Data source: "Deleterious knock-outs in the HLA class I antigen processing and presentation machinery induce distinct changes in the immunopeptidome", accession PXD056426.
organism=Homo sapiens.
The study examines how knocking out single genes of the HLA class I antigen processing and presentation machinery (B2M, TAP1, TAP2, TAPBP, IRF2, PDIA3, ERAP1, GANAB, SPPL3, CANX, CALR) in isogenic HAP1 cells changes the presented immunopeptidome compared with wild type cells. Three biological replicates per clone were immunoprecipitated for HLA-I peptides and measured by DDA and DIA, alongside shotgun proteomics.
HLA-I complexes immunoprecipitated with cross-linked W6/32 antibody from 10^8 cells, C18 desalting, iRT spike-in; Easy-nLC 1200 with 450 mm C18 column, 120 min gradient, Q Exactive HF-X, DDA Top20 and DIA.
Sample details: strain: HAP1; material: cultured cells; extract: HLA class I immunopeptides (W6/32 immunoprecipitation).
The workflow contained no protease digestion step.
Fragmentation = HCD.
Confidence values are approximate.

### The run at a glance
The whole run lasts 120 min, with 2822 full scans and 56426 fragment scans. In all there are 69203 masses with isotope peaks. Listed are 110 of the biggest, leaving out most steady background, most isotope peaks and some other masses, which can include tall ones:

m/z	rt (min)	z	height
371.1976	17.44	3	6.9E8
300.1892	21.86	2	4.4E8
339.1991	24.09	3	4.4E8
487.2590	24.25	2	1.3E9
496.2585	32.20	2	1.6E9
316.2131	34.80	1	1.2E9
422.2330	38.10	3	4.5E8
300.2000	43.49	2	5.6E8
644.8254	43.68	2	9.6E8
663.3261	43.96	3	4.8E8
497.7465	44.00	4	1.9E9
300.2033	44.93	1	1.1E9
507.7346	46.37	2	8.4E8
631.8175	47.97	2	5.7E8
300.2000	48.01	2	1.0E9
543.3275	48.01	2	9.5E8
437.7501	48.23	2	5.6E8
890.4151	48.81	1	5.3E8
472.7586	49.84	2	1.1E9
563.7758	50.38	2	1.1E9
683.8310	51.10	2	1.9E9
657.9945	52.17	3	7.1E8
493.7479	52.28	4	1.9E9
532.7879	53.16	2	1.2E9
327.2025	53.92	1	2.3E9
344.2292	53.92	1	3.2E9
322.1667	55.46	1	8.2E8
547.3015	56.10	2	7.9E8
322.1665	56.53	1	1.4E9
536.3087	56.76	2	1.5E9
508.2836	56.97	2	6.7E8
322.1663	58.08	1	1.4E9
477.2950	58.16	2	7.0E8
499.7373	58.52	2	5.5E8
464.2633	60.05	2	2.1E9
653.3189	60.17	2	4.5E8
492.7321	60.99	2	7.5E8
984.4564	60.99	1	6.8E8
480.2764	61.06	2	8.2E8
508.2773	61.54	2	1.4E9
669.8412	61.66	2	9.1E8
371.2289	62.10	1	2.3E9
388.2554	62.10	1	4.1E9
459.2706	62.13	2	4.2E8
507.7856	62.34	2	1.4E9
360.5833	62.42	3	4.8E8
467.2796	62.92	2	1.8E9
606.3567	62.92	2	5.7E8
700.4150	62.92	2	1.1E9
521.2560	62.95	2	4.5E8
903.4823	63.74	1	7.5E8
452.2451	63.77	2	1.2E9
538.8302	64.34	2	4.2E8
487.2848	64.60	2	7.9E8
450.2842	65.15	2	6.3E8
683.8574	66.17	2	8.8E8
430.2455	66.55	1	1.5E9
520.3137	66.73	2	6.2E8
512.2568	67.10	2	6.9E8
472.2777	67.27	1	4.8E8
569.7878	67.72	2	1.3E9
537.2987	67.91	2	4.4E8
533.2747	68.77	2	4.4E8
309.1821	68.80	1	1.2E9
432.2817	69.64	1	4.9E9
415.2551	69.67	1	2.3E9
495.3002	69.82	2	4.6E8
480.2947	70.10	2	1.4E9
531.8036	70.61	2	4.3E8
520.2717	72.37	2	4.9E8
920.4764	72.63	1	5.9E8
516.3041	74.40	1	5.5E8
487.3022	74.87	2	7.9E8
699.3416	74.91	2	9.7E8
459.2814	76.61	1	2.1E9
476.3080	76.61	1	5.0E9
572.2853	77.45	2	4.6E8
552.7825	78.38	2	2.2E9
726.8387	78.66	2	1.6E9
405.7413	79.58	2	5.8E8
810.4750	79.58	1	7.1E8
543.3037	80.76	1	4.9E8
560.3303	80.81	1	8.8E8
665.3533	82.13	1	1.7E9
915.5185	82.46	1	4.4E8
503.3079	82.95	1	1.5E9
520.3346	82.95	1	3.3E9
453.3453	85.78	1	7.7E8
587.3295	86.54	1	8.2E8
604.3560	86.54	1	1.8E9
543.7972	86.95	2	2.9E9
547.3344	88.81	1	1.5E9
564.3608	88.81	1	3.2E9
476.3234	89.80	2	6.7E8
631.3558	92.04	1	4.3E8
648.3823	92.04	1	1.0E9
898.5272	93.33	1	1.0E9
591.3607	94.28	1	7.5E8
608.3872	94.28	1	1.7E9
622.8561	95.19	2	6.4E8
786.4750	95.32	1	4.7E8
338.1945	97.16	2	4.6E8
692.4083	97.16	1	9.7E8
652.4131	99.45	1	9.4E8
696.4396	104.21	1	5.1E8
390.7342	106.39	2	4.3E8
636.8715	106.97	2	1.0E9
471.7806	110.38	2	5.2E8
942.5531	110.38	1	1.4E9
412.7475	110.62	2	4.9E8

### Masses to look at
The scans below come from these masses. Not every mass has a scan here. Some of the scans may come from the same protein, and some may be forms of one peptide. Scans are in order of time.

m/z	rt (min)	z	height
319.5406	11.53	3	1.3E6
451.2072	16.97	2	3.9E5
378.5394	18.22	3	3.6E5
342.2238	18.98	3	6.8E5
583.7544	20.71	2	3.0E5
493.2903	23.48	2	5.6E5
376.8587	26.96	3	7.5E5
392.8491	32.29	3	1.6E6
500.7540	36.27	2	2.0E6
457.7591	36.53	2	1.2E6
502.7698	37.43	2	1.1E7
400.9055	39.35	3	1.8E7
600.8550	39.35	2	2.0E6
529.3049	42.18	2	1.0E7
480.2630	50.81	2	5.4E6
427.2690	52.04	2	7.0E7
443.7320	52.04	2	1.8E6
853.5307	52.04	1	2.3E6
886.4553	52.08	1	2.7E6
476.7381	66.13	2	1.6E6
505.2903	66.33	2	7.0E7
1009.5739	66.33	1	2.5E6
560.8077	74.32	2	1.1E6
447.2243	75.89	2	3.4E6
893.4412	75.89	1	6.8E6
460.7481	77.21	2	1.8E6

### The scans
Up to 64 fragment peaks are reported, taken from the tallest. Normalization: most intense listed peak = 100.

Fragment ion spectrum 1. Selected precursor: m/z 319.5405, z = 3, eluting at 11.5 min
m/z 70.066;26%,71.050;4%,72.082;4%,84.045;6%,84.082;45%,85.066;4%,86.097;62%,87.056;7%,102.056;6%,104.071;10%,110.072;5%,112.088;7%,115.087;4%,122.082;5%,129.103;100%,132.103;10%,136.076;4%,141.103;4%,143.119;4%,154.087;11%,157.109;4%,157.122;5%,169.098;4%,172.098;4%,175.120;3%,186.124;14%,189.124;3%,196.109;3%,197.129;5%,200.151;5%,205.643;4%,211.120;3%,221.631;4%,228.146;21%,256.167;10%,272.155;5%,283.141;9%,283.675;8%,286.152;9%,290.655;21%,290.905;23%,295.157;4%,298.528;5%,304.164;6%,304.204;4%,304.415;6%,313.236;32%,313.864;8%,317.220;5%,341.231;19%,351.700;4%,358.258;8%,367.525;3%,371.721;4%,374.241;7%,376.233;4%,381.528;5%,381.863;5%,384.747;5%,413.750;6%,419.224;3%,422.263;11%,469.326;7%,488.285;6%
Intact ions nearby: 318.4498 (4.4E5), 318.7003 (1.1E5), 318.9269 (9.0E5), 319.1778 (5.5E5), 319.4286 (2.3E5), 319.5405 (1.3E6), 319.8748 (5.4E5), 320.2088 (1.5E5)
Fragment annotation: 84.08 is imm K-NH3; 86.10 is imm L/I; 87.06 is imm N; 112.09 is imm R-NH3; 132.10 is y1+; 189.12 is y2+; 200.15 is a2+; 211.12 is b2-NH3+; 228.15 is b2+; 283.68 is b5-NH3++; 313.24 is a3+; 313.86 is p-NH3+++; 317.22 is y3+; 341.23 is b3+; 374.24 is y4+; 376.23 is b7-NH3++; 384.75 is b7++; 469.33 is b4+; 488.29 is y5+
Matches:
* RAIKNGKGL, almost certain, 99%
Source protein: Staphylococcal nuclease domain-containing protein 1 (SND1, Q7KZF4)

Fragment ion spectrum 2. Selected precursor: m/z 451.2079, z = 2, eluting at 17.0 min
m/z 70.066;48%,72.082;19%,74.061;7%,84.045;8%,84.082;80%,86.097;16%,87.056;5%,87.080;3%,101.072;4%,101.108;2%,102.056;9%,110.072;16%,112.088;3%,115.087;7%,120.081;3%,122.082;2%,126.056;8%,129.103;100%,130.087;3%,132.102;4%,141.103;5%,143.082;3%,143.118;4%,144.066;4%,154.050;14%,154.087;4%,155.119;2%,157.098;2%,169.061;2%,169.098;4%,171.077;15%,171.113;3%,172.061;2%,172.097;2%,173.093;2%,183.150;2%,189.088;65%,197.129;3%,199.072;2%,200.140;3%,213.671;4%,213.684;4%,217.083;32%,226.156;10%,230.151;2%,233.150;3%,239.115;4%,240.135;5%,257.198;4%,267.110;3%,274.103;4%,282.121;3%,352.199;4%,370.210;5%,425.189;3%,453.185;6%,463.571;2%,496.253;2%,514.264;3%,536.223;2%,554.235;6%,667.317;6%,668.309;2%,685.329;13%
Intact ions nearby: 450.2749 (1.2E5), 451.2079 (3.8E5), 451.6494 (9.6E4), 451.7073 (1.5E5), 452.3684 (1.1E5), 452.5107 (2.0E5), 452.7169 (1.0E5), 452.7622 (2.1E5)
Fragment annotation: 74.06 is imm T; 84.05 is imm E-H2O; 86.10 is imm L/I; 87.06 is imm N; 102.06 is imm E; 110.07 is imm H; 132.10 is y1+; 189.09 is a2+; 199.07 is b2-H2O+; 217.08 is b2+; 233.15 is y2+; 274.10 is b3+; 282.12 is internal-GSH; 352.20 is y3-H2O+; 370.21 is y3+; 496.25 is y5-H2O+; 514.26 is y5+; 667.32 is y7-H2O+; 668.31 is y7-NH3+; 685.33 is y7+
Matches:
* SEGNGSHTI, almost certain, 99%
Source protein: Staphylococcal nuclease domain-containing protein 1 (SND1, Q7KZF4)

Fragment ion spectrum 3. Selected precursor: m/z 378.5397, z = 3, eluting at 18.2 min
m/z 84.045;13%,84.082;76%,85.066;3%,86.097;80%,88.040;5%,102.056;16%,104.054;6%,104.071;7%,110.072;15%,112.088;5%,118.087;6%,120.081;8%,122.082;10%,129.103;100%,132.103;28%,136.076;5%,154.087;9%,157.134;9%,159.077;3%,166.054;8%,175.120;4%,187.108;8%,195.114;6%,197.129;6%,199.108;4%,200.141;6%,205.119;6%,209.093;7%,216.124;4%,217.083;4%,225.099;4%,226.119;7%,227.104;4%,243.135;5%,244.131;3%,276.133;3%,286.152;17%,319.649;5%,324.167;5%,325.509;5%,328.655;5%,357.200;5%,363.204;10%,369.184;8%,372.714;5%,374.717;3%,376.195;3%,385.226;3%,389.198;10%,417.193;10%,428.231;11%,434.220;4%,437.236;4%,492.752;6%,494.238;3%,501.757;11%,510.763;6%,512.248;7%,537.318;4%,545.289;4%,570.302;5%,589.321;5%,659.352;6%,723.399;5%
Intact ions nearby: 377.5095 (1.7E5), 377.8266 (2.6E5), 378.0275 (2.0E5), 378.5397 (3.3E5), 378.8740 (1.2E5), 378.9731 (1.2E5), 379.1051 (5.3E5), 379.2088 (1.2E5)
Fragment annotation: 84.05 is imm E-H2O; 84.08 is imm K-NH3; 86.10 is imm L/I; 102.06 is imm E; 104.05 is imm M; 112.09 is imm R-NH3; 132.10 is y1+; 243.14 is y2-H2O+; 286.15 is b2+; 372.71 is b6++; 389.20 is a3+; 417.19 is b3+; 428.23 is b7-H2O++; 437.24 is b7++; 492.75 is b8-H2O++; 501.76 is b8++; 545.29 is b4+; 589.32 is y5+
Matches:
* REMKAKEEL, almost certain, 99%
Source protein: TATA element modulatory factor (TMF1, P82094)

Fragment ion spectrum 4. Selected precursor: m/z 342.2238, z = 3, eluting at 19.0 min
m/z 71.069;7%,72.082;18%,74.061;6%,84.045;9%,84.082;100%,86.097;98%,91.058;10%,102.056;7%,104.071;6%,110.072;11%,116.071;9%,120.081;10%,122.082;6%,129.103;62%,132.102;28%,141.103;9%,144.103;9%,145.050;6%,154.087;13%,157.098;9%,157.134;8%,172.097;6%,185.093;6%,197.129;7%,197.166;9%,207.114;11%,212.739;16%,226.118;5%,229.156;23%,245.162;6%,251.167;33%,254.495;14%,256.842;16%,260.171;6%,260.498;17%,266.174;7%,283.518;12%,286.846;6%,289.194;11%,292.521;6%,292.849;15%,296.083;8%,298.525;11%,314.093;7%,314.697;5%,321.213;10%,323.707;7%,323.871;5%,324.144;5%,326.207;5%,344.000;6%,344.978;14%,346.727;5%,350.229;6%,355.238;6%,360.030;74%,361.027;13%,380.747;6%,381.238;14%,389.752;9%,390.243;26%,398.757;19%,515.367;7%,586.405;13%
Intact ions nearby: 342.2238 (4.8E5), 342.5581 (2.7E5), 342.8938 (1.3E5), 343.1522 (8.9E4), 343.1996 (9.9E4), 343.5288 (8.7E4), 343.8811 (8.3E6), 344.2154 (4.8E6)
Fragment annotation: 84.08 is imm K-NH3; 86.10 is imm L/I; 132.10 is y1+; 229.16 is y2+; 326.21 is y3+; 350.23 is b6++; 389.75 is b7-H2O++; 390.24 is b7-NH3++; 398.76 is b7++
Matches:
* KLNKKSPPL, highly likely, 90%
Source protein: C-myc promoter-binding protein (DENND4A, Q7Z401)

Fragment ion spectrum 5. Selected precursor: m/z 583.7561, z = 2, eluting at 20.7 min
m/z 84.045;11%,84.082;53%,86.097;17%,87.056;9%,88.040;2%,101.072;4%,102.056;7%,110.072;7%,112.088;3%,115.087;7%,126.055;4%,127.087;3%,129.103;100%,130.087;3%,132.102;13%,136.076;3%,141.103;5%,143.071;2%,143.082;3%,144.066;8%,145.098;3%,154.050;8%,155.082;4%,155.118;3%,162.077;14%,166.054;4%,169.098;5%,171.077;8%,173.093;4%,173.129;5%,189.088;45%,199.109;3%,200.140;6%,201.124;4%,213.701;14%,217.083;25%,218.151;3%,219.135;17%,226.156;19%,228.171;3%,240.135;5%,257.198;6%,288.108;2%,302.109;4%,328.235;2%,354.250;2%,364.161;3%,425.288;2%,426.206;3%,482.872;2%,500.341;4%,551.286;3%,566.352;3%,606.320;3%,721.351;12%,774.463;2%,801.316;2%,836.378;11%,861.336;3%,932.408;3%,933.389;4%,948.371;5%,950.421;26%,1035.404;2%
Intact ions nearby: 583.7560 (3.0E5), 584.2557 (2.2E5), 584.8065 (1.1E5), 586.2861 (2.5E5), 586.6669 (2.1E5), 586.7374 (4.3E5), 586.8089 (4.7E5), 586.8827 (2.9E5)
Fragment annotation: 84.05 is imm E-H2O; 86.10 is imm L/I; 87.06 is imm N; 88.04 is imm D; 102.06 is imm E; 112.09 is imm R-NH3; 132.10 is y1+; 189.09 is a2+; 201.12 is y2-H2O+; 217.08 is b2+; 219.14 is y2+; 606.32 is y6+; 721.35 is y7+; 836.38 is y8+; 861.34 is b8+; 932.41 is y9-H2O+; 933.39 is y9-NH3+; 948.37 is b9+; 950.42 is y9+; 1035.40 is b10+
Matches:
* SENDDRSGSSL, highly likely, 90%
Source protein: Protein TANC1 (TANC1, Q9C0D5)

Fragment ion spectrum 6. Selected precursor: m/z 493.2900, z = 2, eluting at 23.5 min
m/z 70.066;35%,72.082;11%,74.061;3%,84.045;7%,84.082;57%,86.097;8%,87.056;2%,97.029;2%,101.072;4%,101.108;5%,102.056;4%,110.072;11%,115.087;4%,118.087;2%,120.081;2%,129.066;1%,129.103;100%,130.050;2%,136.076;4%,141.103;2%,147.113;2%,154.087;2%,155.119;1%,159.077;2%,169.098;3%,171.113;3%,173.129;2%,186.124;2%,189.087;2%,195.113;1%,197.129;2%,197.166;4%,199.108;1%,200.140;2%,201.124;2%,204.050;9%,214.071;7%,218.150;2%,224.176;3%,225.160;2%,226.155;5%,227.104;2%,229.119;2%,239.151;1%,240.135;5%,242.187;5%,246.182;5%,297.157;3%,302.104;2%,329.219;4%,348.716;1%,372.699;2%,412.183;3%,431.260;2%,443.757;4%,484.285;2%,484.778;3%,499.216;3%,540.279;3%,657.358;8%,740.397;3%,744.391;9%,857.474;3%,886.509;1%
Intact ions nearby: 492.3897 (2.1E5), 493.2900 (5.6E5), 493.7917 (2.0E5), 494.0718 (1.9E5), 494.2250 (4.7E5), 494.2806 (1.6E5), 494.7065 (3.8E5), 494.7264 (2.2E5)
Fragment annotation: 70.07 is imm P; 72.08 is imm V; 84.05 is imm E-H2O; 84.08 is imm K-NH3; 86.10 is imm L/I; 101.07 is imm Q; 101.11 is a1+; 102.06 is imm E; 118.09 is y1+; 224.18 is b2-H2O+; 225.16 is b2-NH3+; 242.19 is b2+; 246.18 is y2+; 329.22 is b3+; 372.70 is y7++; 412.18 is internal-PEGQ; 431.26 is y4+; 484.29 is p-H2O++; 484.78 is p-NH3++; 540.28 is internal-PEGQK; 657.36 is y6+; 740.40 is b7+; 744.39 is y7+; 857.47 is y8+
Matches:
* KLSPEGQKV, almost certain, 99%
Source protein: Tripartite motif-containing protein 5 (TRIM5, Q9C035)

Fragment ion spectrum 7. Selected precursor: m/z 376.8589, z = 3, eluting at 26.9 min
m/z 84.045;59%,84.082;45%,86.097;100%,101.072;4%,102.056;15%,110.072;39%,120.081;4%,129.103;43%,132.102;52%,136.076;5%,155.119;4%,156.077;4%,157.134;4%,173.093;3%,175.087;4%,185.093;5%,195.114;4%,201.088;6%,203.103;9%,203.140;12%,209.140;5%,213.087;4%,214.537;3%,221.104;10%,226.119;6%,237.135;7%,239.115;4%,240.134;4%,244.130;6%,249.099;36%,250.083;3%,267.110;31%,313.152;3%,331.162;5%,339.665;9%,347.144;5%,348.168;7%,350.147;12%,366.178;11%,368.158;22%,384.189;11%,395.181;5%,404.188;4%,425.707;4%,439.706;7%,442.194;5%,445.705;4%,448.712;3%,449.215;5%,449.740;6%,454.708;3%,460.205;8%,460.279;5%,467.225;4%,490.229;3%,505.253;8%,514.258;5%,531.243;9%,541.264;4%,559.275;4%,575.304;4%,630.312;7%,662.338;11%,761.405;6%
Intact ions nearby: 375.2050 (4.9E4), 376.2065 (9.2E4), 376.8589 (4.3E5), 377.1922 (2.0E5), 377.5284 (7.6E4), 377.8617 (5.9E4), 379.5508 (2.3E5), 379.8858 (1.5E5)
Fragment annotation: 84.05 is imm E-H2O; 84.08 is imm K-NH3; 86.10 is imm L/I; 102.06 is imm E; 110.07 is imm H; 132.10 is y1+; 173.09 is internal-EA-CO; 201.09 is internal-EA; 203.10 is a2+; 203.14 is y2+; 209.14 is internal-HV-CO; 213.09 is b2-H2O+; 237.14 is internal-HV; 239.12 is internal-EH-CO; 244.13 is internal-DK; 249.10 is internal-EH-H2O; 267.11 is internal-EH; 313.15 is internal-SDK-H2O; 331.16 is internal-SDK; 348.17 is internal-EHV-H2O; 350.15 is b3-H2O+; 366.18 is internal-EHV; 368.16 is b3+; 449.22 is b4-H2O+; 449.74 is y8++; 454.71 is b8-H2O++; 460.21 is internal-SDKE; 460.28 is y4+; 467.23 is b4+; 490.23 is b9-H2O++; 505.25 is y9-H2O++; 514.26 is y9++; 575.30 is y5+; 662.34 is y6+; 761.41 is y7+
Matches:
* TEHVSDKEAL, almost certain, 99%
Source protein: Integral membrane protein 2C (ITM2C, Q9NQX7)

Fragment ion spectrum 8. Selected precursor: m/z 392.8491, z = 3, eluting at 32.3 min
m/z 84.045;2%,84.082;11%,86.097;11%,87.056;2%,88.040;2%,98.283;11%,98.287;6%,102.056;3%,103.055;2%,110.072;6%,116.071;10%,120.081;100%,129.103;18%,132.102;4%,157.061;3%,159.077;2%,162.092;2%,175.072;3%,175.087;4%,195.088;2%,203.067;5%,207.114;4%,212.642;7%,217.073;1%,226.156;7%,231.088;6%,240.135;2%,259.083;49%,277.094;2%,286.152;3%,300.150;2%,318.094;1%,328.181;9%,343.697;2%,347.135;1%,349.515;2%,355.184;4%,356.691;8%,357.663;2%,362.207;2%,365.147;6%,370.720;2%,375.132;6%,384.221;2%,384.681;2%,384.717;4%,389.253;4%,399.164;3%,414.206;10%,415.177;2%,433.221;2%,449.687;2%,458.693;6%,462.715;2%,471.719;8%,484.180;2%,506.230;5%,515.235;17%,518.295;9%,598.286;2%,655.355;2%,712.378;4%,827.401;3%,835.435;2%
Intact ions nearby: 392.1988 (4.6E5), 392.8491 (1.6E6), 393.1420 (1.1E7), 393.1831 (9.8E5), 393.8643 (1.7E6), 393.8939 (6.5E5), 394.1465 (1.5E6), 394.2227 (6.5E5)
Fragment annotation: 84.05 is imm E-H2O; 86.10 is imm L/I; 88.04 is imm D; 102.06 is imm E; 110.07 is imm H; 120.08 is imm F; 132.10 is y1+; 175.07 is internal-SD-CO; 195.09 is internal-GH; 203.07 is internal-SD; 207.11 is a2+; 286.15 is internal-ER; 318.09 is internal-SDD; 328.18 is y5++; 356.69 is y6++; 389.25 is y3+; 414.21 is y7++; 462.72 is y8-H2O++; 471.72 is y8++; 506.23 is y9-H2O++; 515.24 is y9++; 518.30 is y4+; 655.36 is y5+; 712.38 is y6+; 827.40 is y7+
Matches:
* FSDDGHERTL, almost certain, 99%
Source protein: Sialate:O-sulfotransferase 1 (WSCD1, Q658N2)

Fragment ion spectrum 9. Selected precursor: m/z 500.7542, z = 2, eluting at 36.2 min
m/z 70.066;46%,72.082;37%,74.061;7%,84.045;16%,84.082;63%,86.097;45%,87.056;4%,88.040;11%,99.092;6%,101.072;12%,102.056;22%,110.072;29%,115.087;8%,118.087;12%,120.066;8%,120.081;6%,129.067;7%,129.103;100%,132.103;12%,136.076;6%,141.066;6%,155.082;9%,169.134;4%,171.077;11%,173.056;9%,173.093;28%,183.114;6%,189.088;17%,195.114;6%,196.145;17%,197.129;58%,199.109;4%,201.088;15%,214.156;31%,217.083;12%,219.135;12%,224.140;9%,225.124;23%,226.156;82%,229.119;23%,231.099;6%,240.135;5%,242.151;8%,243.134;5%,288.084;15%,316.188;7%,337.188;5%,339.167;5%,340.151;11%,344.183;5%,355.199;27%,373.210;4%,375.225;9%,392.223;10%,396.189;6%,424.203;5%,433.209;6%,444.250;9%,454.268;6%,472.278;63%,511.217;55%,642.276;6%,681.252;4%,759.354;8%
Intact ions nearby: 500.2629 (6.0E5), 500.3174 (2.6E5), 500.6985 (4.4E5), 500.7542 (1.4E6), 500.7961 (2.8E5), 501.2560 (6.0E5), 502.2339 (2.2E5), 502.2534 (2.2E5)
Fragment annotation: 70.07 is imm P; 72.08 is imm V; 84.05 is imm E-H2O; 84.08 is imm K-NH3; 86.10 is imm L/I; 88.04 is imm D; 101.07 is a1+; 102.06 is imm E; 118.09 is y1+; 214.16 is a2+; 224.14 is b2-H2O+; 225.12 is b2-NH3+; 229.12 is y2-H2O+; 242.15 is b2+; 288.08 is internal-DGD; 337.19 is internal-PKE-H2O; 339.17 is b3-H2O+; 340.15 is b3-NH3+; 355.20 is internal-PKE; 375.23 is y3+; 396.19 is b4-H2O+; 433.21 is b8-H2O++; 454.27 is y4-H2O+; 472.28 is y4+; 511.22 is b5-H2O+; 759.35 is y7+
Matches:
* QLDGDPKEV, almost certain, 99%
Source protein: Phosphatidylinositol-3,5-bisphosphate 3-phosphatase MTMR6 (MTMR6, Q9Y217)

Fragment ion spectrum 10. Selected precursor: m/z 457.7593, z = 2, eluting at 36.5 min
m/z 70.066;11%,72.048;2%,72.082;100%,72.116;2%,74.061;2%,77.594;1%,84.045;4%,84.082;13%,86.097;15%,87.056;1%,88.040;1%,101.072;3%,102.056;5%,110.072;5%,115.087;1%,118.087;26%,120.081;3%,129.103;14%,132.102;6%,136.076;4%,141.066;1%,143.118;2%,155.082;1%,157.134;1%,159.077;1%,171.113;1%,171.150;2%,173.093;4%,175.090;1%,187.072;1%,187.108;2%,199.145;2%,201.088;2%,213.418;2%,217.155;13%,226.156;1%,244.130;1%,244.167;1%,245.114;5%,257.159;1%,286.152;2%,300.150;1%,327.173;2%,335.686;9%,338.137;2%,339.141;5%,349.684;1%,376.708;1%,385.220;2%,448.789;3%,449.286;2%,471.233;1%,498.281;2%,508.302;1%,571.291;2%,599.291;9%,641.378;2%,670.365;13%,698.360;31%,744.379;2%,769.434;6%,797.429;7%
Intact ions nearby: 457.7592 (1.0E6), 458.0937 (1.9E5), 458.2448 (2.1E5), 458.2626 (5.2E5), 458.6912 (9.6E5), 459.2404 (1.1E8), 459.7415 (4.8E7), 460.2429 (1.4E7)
Fragment annotation: 72.08 is imm V; 84.05 is imm E-H2O; 87.06 is imm N; 102.06 is imm E; 118.09 is y1+; 143.12 is internal-AV-CO; 171.11 is internal-AV; 173.09 is a2+; 199.15 is y2-H2O+; 201.09 is b2+; 217.16 is y2+; 300.15 is b6++; 349.68 is b7++; 471.23 is b4+; 599.29 is b6+; 670.37 is a7+; 698.36 is b7+; 769.43 is a8+; 797.43 is b8+
Matches:
* AENRGAVVV, almost certain, 99%
Source protein: Protein TANC1 (TANC1, Q9C0D5)

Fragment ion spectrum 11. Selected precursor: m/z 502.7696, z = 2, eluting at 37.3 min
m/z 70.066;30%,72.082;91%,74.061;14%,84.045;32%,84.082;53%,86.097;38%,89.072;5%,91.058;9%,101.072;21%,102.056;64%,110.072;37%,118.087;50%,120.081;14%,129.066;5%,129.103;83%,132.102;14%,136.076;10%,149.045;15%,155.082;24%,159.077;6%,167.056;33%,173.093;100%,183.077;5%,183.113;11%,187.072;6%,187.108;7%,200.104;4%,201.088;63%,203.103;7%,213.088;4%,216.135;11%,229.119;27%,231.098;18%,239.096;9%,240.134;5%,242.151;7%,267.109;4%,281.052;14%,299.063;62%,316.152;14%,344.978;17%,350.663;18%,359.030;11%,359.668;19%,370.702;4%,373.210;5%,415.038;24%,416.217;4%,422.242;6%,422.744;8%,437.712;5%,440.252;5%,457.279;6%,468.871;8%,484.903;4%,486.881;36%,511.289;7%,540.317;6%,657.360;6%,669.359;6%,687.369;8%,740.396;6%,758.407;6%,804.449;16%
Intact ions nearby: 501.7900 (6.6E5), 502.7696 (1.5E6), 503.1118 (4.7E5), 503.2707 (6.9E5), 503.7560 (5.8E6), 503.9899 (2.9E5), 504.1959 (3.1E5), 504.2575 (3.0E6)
Fragment annotation: 72.08 is imm V; 74.06 is imm T; 84.05 is imm E-H2O; 84.08 is imm K-NH3; 86.10 is imm L/I; 101.07 is imm Q; 102.06 is imm E; 118.09 is y1+; 173.09 is a2+; 183.08 is b2-H2O+; 201.09 is b2+; 229.12 is y2-H2O+; 370.70 is b7-H2O++; 416.22 is b4+; 457.28 is internal-SKLQ; 511.29 is b5-H2O+; 657.36 is b6+; 740.40 is b7-H2O+; 758.41 is b7+; 804.45 is y7+
Matches:
* AESKLQTEV, almost certain, 99%
Source protein: Protein Spindly (SPDL1, Q96EA4)

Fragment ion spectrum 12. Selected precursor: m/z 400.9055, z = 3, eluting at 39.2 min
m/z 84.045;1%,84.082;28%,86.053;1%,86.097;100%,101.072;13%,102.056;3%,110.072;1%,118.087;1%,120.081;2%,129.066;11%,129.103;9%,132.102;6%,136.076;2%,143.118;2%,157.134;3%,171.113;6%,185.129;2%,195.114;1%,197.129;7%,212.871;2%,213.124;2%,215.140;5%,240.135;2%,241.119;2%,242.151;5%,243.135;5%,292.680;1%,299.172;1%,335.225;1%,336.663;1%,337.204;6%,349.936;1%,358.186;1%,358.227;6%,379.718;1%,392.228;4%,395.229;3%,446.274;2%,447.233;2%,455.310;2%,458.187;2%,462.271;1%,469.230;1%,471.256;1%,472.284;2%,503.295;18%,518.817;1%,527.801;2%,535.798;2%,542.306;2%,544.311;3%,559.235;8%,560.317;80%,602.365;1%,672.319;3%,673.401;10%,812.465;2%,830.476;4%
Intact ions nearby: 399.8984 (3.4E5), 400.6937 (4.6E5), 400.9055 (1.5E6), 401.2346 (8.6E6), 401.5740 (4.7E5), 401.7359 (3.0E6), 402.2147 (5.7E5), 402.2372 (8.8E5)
Fragment annotation: 84.05 is imm E-H2O; 84.08 is imm K-NH3; 86.10 is imm L/I; 102.06 is imm E; 132.10 is y1+; 240.14 is b2-H2O+; 241.12 is b2-NH3+; 243.14 is y2-H2O+; 358.23 is y6++; 395.23 is p-NH3+++; 455.31 is internal-GRLK; 462.27 is b8-NH3++; 469.23 is b4-NH3+; 472.28 is y8++; 527.80 is y9-H2O++; 812.47 is b7+; 830.48 is y7+
Matches:
* KEIDGRLKEL, almost certain, 99%
Source protein: 26S proteasome regulatory subunit 10B (PSMC6, P62333)

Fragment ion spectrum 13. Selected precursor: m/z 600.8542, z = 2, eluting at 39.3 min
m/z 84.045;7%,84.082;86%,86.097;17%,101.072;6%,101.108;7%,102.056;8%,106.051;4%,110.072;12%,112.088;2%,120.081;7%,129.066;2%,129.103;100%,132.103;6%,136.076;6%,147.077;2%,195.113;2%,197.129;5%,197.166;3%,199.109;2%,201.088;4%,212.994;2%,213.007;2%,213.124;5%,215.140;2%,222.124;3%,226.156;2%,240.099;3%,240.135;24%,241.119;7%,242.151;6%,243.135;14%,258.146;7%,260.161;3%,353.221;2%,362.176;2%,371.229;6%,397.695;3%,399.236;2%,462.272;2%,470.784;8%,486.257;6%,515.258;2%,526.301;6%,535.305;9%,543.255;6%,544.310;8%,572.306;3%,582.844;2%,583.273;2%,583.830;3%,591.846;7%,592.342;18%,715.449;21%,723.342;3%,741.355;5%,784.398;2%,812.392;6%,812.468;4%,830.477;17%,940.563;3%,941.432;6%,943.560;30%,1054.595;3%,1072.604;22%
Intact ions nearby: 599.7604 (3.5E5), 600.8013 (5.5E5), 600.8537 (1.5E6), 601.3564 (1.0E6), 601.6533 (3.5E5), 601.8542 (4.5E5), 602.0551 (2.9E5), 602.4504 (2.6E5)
Same neutral mass as scan 12, at another charge and at about the same time. The peaks in common include scan 12's b7+, y1+ and y7+.
Fragment annotation: 84.05 is imm E-H2O; 84.08 is imm K-NH3; 86.10 is imm L/I; 101.11 is a1+; 102.06 is imm E; 112.09 is imm R-NH3; 132.10 is y1+; 240.14 is b2-H2O+; 241.12 is b2-NH3+; 243.14 is y2-H2O+; 258.15 is b2+; 353.22 is b3-H2O+; 371.23 is b3+; 462.27 is b8-NH3++; 470.78 is b8++; 486.26 is b4+; 526.30 is b9-H2O++; 535.31 is b9++; 591.85 is p-H2O++; 592.34 is p-NH3++; 715.45 is y6+; 812.47 is b7+; 830.48 is y7+; 940.56 is b8+; 943.56 is y8+; 1054.60 is y9-H2O+; 1072.60 is y9+
Matches:
* KEIDGRLKEL, almost certain, 99%
Source protein: 26S proteasome regulatory subunit 10B (PSMC6, P62333)

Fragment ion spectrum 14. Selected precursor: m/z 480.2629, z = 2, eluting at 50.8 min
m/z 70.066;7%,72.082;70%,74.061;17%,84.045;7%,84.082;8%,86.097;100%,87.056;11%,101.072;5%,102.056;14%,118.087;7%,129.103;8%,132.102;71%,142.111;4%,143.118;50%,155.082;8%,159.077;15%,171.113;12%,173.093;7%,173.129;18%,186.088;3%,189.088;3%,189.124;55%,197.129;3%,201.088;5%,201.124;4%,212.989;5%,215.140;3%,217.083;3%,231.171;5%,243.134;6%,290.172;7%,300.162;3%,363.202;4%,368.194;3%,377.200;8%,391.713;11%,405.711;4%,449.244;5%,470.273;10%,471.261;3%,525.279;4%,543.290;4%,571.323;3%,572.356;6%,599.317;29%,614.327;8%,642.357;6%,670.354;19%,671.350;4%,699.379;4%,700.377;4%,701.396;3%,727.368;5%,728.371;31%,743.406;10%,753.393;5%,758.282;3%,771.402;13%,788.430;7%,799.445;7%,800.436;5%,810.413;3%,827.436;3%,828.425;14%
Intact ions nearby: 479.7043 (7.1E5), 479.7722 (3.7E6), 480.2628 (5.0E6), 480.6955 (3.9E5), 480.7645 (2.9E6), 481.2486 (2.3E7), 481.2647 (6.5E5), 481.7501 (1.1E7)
Fragment annotation: 74.06 is imm T; 84.05 is imm E-H2O; 86.10 is imm L/I; 102.06 is imm E; 132.10 is y1+; 155.08 is internal-AT-H2O; 159.08 is internal-TG; 171.11 is y2-H2O+; 173.09 is internal-AT; 189.12 is y2+; 201.09 is internal-AE; 215.14 is internal-EL-CO; 243.13 is internal-EL; 290.17 is y3+; 300.16 is b5++; 377.20 is b7-H2O++; 405.71 is b8-H2O++; 470.27 is b4+; 471.26 is p-H2O++; 571.32 is a5+; 599.32 is b5+; 642.36 is a6+; 670.35 is b6+; 743.41 is a7+; 753.39 is b7-H2O+; 771.40 is b7+; 810.41 is b8-H2O+; 828.43 is b8+
Matches:
* RELAEATGL, almost certain, 99%
Source protein: Homeobox protein SIX1 (SIX1, Q15475) (or a close relative)

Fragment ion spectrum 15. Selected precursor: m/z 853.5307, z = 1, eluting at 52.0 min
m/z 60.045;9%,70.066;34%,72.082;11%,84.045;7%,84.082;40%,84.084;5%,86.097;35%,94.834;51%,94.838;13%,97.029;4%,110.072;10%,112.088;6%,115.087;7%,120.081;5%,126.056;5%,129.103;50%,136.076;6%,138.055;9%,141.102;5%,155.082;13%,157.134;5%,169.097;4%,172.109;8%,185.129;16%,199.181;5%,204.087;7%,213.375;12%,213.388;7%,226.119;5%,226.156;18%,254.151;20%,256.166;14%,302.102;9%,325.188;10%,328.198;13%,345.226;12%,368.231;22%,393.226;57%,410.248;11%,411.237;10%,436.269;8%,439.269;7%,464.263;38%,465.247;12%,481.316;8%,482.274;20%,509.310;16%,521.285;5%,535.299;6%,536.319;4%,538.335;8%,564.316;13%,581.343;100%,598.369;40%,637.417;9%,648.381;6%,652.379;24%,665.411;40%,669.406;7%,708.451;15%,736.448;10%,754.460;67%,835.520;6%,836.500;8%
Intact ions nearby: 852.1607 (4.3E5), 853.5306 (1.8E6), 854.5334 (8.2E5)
Fragment annotation: 70.07 is imm P; 72.08 is imm V; 86.10 is imm L/I; 112.09 is imm R-NH3; 157.13 is a2+; 185.13 is b2+; 226.12 is internal-APG; 254.15 is internal-PGV; 256.17 is b3+; 325.19 is internal-APGV; 345.23 is y3+; 481.32 is a6+; 509.31 is b6+; 581.34 is y6-NH3+; 598.37 is y6+; 637.42 is a7+; 648.38 is b7-NH3+; 652.38 is y7-NH3+; 665.41 is b7+; 669.41 is y7+; 708.45 is a8+; 736.45 is b8+; 835.52 is p-H2O+; 836.50 is p-NH3+
Matches:
* ALAPGVRAV, almost certain, 99%
Source protein: E3 ubiquitin-protein ligase RNF114 (RNF114, Q9Y508)

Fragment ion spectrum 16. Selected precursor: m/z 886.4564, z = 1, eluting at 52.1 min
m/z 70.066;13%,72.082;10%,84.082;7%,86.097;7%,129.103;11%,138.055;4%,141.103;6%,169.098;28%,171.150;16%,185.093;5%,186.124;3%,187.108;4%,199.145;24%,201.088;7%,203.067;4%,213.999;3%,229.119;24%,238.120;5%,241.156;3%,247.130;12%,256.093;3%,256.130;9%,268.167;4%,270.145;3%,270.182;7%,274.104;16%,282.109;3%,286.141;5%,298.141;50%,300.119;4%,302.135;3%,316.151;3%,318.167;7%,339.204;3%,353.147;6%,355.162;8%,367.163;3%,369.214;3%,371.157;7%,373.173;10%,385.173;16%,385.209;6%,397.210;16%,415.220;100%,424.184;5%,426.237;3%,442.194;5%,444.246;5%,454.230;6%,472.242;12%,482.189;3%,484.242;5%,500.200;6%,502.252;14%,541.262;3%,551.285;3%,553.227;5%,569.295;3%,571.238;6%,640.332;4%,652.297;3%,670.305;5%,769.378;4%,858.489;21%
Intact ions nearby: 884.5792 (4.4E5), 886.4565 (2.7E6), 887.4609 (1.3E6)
Fragment annotation: 70.07 is imm P; 72.08 is imm V; 141.10 is internal-PA-CO; 169.10 is internal-PA; 171.15 is a2+; 185.09 is internal-SP; 199.15 is b2+; 201.09 is internal-AE; 203.07 is internal-DS; 229.12 is y2-H2O+; 238.12 is internal-SPA-H2O; 247.13 is y2+; 256.09 is internal-ADS-H2O; 256.13 is internal-SPA; 270.18 is b3+; 274.10 is internal-ADS; 282.11 is internal-DSP-H2O; 286.14 is internal-VAD; 298.14 is internal-PAE; 300.12 is internal-DSP; 318.17 is y3+; 371.16 is internal-ADSP; 373.17 is internal-VADS; 385.17 is internal-SPAE; 385.21 is b4+; 397.21 is y4-H2O+; 415.22 is y4+; 444.25 is a5+; 454.23 is b5-H2O+; 472.24 is b5+; 484.24 is y5-H2O+; 502.25 is y5+; 551.29 is b6-H2O+; 569.30 is b6+; 640.33 is b7+; 670.31 is y7-H2O+; 769.38 is b8+
Matches:
* VVADSPAEV, almost certain, 99%
Source protein: CCR4-NOT transcription complex subunit 3 (CNOT3, O75175)

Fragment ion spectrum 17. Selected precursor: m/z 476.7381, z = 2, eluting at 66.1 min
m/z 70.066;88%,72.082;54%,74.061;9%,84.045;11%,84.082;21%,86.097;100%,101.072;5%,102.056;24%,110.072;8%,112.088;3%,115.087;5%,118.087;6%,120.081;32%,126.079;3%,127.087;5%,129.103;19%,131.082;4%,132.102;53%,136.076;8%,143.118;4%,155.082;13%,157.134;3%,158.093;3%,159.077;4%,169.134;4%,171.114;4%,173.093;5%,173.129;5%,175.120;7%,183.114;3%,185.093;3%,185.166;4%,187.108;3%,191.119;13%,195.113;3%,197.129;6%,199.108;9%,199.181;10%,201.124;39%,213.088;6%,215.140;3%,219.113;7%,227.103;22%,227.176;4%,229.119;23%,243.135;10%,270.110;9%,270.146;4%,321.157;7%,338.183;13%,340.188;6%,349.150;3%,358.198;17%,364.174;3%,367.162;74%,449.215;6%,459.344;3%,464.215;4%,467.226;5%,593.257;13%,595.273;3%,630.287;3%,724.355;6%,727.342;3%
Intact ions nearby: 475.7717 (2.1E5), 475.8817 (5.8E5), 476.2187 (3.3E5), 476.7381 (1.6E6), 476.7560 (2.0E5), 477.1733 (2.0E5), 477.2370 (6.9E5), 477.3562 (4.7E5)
Fragment annotation: 70.07 is imm P; 72.08 is imm V; 84.05 is imm E-H2O; 86.10 is imm L/I; 102.06 is imm E; 127.09 is internal-PG-CO; 132.10 is y1+; 155.08 is internal-PG; 185.09 is internal-PD-CO; 199.11 is internal-EP-CO; 201.12 is a2+; 213.09 is internal-PD; 227.10 is internal-EP; 229.12 is b2+; 243.14 is y2-H2O+; 270.11 is internal-GPD; 340.19 is y3-H2O+; 358.20 is y3+; 367.16 is internal-PGPD; 464.22 is internal-PGPDP; 593.26 is internal-PGPDPE; 595.27 is b6+; 724.36 is y7+
Matches:
* VEPGPDPEL, highly likely, 90%
Source protein: Reduced folate transporter (SLC19A1, P41440)

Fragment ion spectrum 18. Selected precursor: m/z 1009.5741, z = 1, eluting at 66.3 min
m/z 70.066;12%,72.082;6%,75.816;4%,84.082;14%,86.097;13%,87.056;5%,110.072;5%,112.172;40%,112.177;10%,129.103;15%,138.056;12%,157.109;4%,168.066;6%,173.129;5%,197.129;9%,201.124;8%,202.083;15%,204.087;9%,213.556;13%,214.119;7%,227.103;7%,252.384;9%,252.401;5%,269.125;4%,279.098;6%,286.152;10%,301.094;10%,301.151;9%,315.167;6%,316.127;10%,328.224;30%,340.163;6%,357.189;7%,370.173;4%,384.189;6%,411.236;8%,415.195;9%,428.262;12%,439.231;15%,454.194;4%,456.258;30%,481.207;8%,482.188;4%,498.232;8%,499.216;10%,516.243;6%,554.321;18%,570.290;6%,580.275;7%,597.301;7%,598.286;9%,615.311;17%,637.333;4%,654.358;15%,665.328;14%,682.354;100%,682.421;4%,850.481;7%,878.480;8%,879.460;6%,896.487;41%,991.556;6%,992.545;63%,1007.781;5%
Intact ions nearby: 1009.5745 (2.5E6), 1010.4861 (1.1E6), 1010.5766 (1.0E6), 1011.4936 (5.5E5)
Fragment annotation: 70.07 is imm P; 72.08 is imm V; 86.10 is imm L/I; 197.13 is internal-VP; 227.10 is internal-PE; 286.15 is b2+; 328.22 is y3+; 357.19 is b3+; 428.26 is a4+; 439.23 is b4-NH3+; 456.26 is b4+; 554.32 is y5+; 654.36 is a6+; 665.33 is b6-NH3+; 682.35 is b6+; 850.48 is a8+; 878.48 is b8+; 991.56 is p-H2O+; 992.55 is p-NH3+
Matches:
* REAVPEPVL, almost certain, 99%
Source protein: Transforming growth factor beta-1 proprotein (TGFB1, P01137)

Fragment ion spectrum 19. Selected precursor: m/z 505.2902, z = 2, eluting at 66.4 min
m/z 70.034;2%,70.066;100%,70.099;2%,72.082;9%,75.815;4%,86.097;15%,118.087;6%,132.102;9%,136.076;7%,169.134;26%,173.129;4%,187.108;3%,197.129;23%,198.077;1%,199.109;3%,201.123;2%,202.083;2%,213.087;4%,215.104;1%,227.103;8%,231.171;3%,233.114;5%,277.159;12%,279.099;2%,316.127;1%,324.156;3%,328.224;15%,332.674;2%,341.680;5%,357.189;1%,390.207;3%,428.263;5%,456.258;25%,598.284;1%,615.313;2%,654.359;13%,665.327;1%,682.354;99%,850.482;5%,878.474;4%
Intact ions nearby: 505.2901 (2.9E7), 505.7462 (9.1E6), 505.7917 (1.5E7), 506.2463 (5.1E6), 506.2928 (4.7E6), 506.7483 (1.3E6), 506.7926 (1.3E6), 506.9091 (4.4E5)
Same neutral mass as scan 18, in a different charge state and at about the same time. Shared peaks include that scan's b3+, b4+, b6+, b8+ and y3+.
Fragment annotation: 70.07 is imm P; 72.08 is imm V; 86.10 is imm L/I; 132.10 is y1+; 169.13 is internal-VP-CO; 197.13 is internal-VP; 199.11 is internal-PE-CO; 227.10 is internal-PE; 231.17 is y2+; 277.16 is b5++; 324.16 is internal-PEP; 328.22 is y3+; 332.67 is b6-H2O++; 341.68 is b6++; 357.19 is b3+; 390.21 is b7++; 428.26 is a4+; 456.26 is b4+; 654.36 is a6+; 665.33 is b6-NH3+; 682.35 is b6+; 850.48 is a8+; 878.47 is b8+
Matches:
* REAVPEPVL, almost certain, 99%
Source protein: Transforming growth factor beta-1 proprotein (TGFB1, P01137)

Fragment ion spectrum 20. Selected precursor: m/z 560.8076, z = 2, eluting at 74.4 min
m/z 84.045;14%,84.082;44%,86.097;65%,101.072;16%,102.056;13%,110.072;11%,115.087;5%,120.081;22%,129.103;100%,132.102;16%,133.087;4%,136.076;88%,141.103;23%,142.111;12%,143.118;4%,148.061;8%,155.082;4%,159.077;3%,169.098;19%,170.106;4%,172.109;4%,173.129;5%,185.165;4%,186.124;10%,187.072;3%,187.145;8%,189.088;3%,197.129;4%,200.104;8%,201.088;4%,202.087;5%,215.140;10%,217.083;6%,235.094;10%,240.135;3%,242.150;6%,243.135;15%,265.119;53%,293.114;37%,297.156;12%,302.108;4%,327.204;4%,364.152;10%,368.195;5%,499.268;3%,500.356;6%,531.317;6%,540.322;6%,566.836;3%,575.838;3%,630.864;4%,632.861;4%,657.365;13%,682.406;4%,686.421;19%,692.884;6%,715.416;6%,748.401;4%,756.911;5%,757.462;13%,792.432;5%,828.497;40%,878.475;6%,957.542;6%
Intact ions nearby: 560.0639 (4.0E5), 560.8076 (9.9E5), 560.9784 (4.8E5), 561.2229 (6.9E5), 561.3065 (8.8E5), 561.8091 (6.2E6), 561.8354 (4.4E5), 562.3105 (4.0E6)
Fragment annotation: 84.05 is imm E-H2O; 86.10 is imm L/I; 102.06 is imm E; 132.10 is y1+; 136.08 is imm Y; 159.08 is internal-GE-CO; 187.07 is internal-GE; 200.10 is internal-AAG; 201.09 is internal-EA; 215.14 is internal-EI-CO; 243.14 is internal-EI; 265.12 is a2+; 293.11 is b2+; 364.15 is b3+; 500.36 is y4+; 686.42 is y6+; 757.46 is y7+; 828.50 is y8+; 957.54 is y9+
Matches:
* YEAAGEIVRL, highly likely, 95%
Source protein: Dipeptidyl peptidase 9 (DPP9, Q86TI2)

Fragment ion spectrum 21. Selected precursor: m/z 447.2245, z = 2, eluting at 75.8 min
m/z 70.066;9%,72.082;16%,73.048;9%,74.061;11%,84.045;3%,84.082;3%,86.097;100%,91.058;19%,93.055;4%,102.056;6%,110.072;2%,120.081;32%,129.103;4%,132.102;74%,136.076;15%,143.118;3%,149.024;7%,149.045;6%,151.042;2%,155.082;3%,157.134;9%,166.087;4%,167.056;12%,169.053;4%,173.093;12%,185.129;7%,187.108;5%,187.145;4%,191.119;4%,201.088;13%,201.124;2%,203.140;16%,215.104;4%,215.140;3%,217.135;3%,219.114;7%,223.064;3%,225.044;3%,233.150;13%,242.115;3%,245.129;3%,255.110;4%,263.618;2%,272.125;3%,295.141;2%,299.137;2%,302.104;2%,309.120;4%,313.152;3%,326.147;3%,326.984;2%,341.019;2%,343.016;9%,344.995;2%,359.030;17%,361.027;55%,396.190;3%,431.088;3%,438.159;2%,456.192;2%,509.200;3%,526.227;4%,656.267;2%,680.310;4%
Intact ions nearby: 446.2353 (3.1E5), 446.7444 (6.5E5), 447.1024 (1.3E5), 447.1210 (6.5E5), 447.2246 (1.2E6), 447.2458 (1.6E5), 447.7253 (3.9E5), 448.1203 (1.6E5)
Fragment annotation: 74.06 is imm T; 84.05 is imm E-H2O; 86.10 is imm L/I; 102.06 is imm E; 120.08 is imm F; 132.10 is y1+; 173.09 is a2+; 185.13 is y2-H2O+; 191.12 is internal-FA-CO; 201.09 is b2+; 203.14 is y2+; 219.11 is internal-FA; 272.13 is b3+; 526.23 is b6-H2O+
Matches:
* AEANGTFAL, highly likely, 95%
Source protein: Serpin B6 (SERPINB6, P35237)

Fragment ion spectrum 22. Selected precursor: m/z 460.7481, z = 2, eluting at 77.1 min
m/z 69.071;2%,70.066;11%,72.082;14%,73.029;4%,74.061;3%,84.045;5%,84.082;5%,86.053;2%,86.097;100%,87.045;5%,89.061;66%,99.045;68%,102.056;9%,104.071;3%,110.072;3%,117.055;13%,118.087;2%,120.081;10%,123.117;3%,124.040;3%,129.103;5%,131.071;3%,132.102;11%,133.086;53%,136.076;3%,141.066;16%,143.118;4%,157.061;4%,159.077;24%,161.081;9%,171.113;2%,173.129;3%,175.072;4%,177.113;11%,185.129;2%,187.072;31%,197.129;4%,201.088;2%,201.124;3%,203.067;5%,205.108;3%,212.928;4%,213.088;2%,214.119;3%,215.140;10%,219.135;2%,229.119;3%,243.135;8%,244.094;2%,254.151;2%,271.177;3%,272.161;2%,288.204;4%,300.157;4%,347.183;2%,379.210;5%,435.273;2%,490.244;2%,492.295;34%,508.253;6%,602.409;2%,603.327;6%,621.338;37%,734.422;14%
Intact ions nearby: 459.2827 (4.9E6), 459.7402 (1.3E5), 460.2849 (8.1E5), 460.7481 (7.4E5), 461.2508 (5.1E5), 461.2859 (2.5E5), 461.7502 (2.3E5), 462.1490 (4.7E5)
Fragment annotation: 84.05 is imm E-H2O; 86.10 is imm L/I; 102.06 is imm E; 120.08 is imm F; 132.10 is y1+; 159.08 is a2+; 187.07 is b2+; 215.14 is internal-EI-CO; 243.14 is internal-EI; 271.18 is y2-NH3+; 272.16 is a3+; 288.20 is y2+; 300.16 is b3+; 435.27 is y3+; 490.24 is internal-EGFR; 492.30 is y4+; 603.33 is y5-H2O+; 621.34 is y5+; 734.42 is y6+
Matches:
* GEIEGFRL, highly likely, 95%
Source protein: Transforming growth factor beta-1 proprotein (TGFB1, P01137)

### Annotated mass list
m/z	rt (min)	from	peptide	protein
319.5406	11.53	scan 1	RAIKNGKGL	SND1
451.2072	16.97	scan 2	SEGNGSHTI	SND1
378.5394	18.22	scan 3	REMKAKEEL	TMF1
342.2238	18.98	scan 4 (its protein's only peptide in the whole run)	KLNKKSPPL	DENND4A (rests on one peptide)
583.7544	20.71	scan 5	SENDDRSGSSL	TANC1
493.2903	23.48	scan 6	KLSPEGQKV	TRIM5
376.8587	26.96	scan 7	TEHVSDKEAL	ITM2C
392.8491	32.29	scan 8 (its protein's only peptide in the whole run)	FSDDGHERTL	WSCD1 (rests on one peptide)
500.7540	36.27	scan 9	QLDGDPKEV	MTMR6
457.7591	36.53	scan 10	AENRGAVVV	TANC1
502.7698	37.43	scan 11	AESKLQTEV	SPDL1
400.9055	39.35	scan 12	KEIDGRLKEL	PSMC6
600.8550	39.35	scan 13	KEIDGRLKEL	PSMC6
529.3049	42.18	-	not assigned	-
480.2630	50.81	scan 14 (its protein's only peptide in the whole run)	RELAEATGL	SIX1 (or a close relative) (rests on one peptide)
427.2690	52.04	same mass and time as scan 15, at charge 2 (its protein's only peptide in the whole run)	ALAPGVRAV	RNF114 (rests on one peptide)
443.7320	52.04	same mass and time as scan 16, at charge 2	VVADSPAEV	CNOT3
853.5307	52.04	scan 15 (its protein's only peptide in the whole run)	ALAPGVRAV	RNF114 (rests on one peptide)
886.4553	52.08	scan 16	VVADSPAEV	CNOT3
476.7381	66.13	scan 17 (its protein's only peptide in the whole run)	VEPGPDPEL	SLC19A1 (rests on one peptide)
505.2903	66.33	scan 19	REAVPEPVL	TGFB1
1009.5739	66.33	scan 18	REAVPEPVL	TGFB1
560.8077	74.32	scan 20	YEAAGEIVRL	DPP9
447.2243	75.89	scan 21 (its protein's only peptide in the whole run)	AEANGTFAL	SERPINB6 (rests on one peptide)
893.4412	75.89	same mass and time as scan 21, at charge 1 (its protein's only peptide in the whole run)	AEANGTFAL	SERPINB6 (rests on one peptide)
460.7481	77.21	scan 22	GEIEGFRL	TGFB1

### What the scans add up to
- Scans 1 and 2: 2 peptides of Staphylococcal nuclease domain-containing protein 1 (SND1, Q7KZF4). These scans cover residues 165-173 and 485-493 of its 910 residues.
- Scans 5 and 10: 2 peptides of Protein TANC1 (TANC1, Q9C0D5). These scans cover residues 234-244 and 405-413 of its 1861 residues.
- Scans 18, 19 and 22: 2 peptides of Transforming growth factor beta-1 proprotein (TGFB1, P01137). These scans cover residues 141-149 and 212-219 of its 390 residues.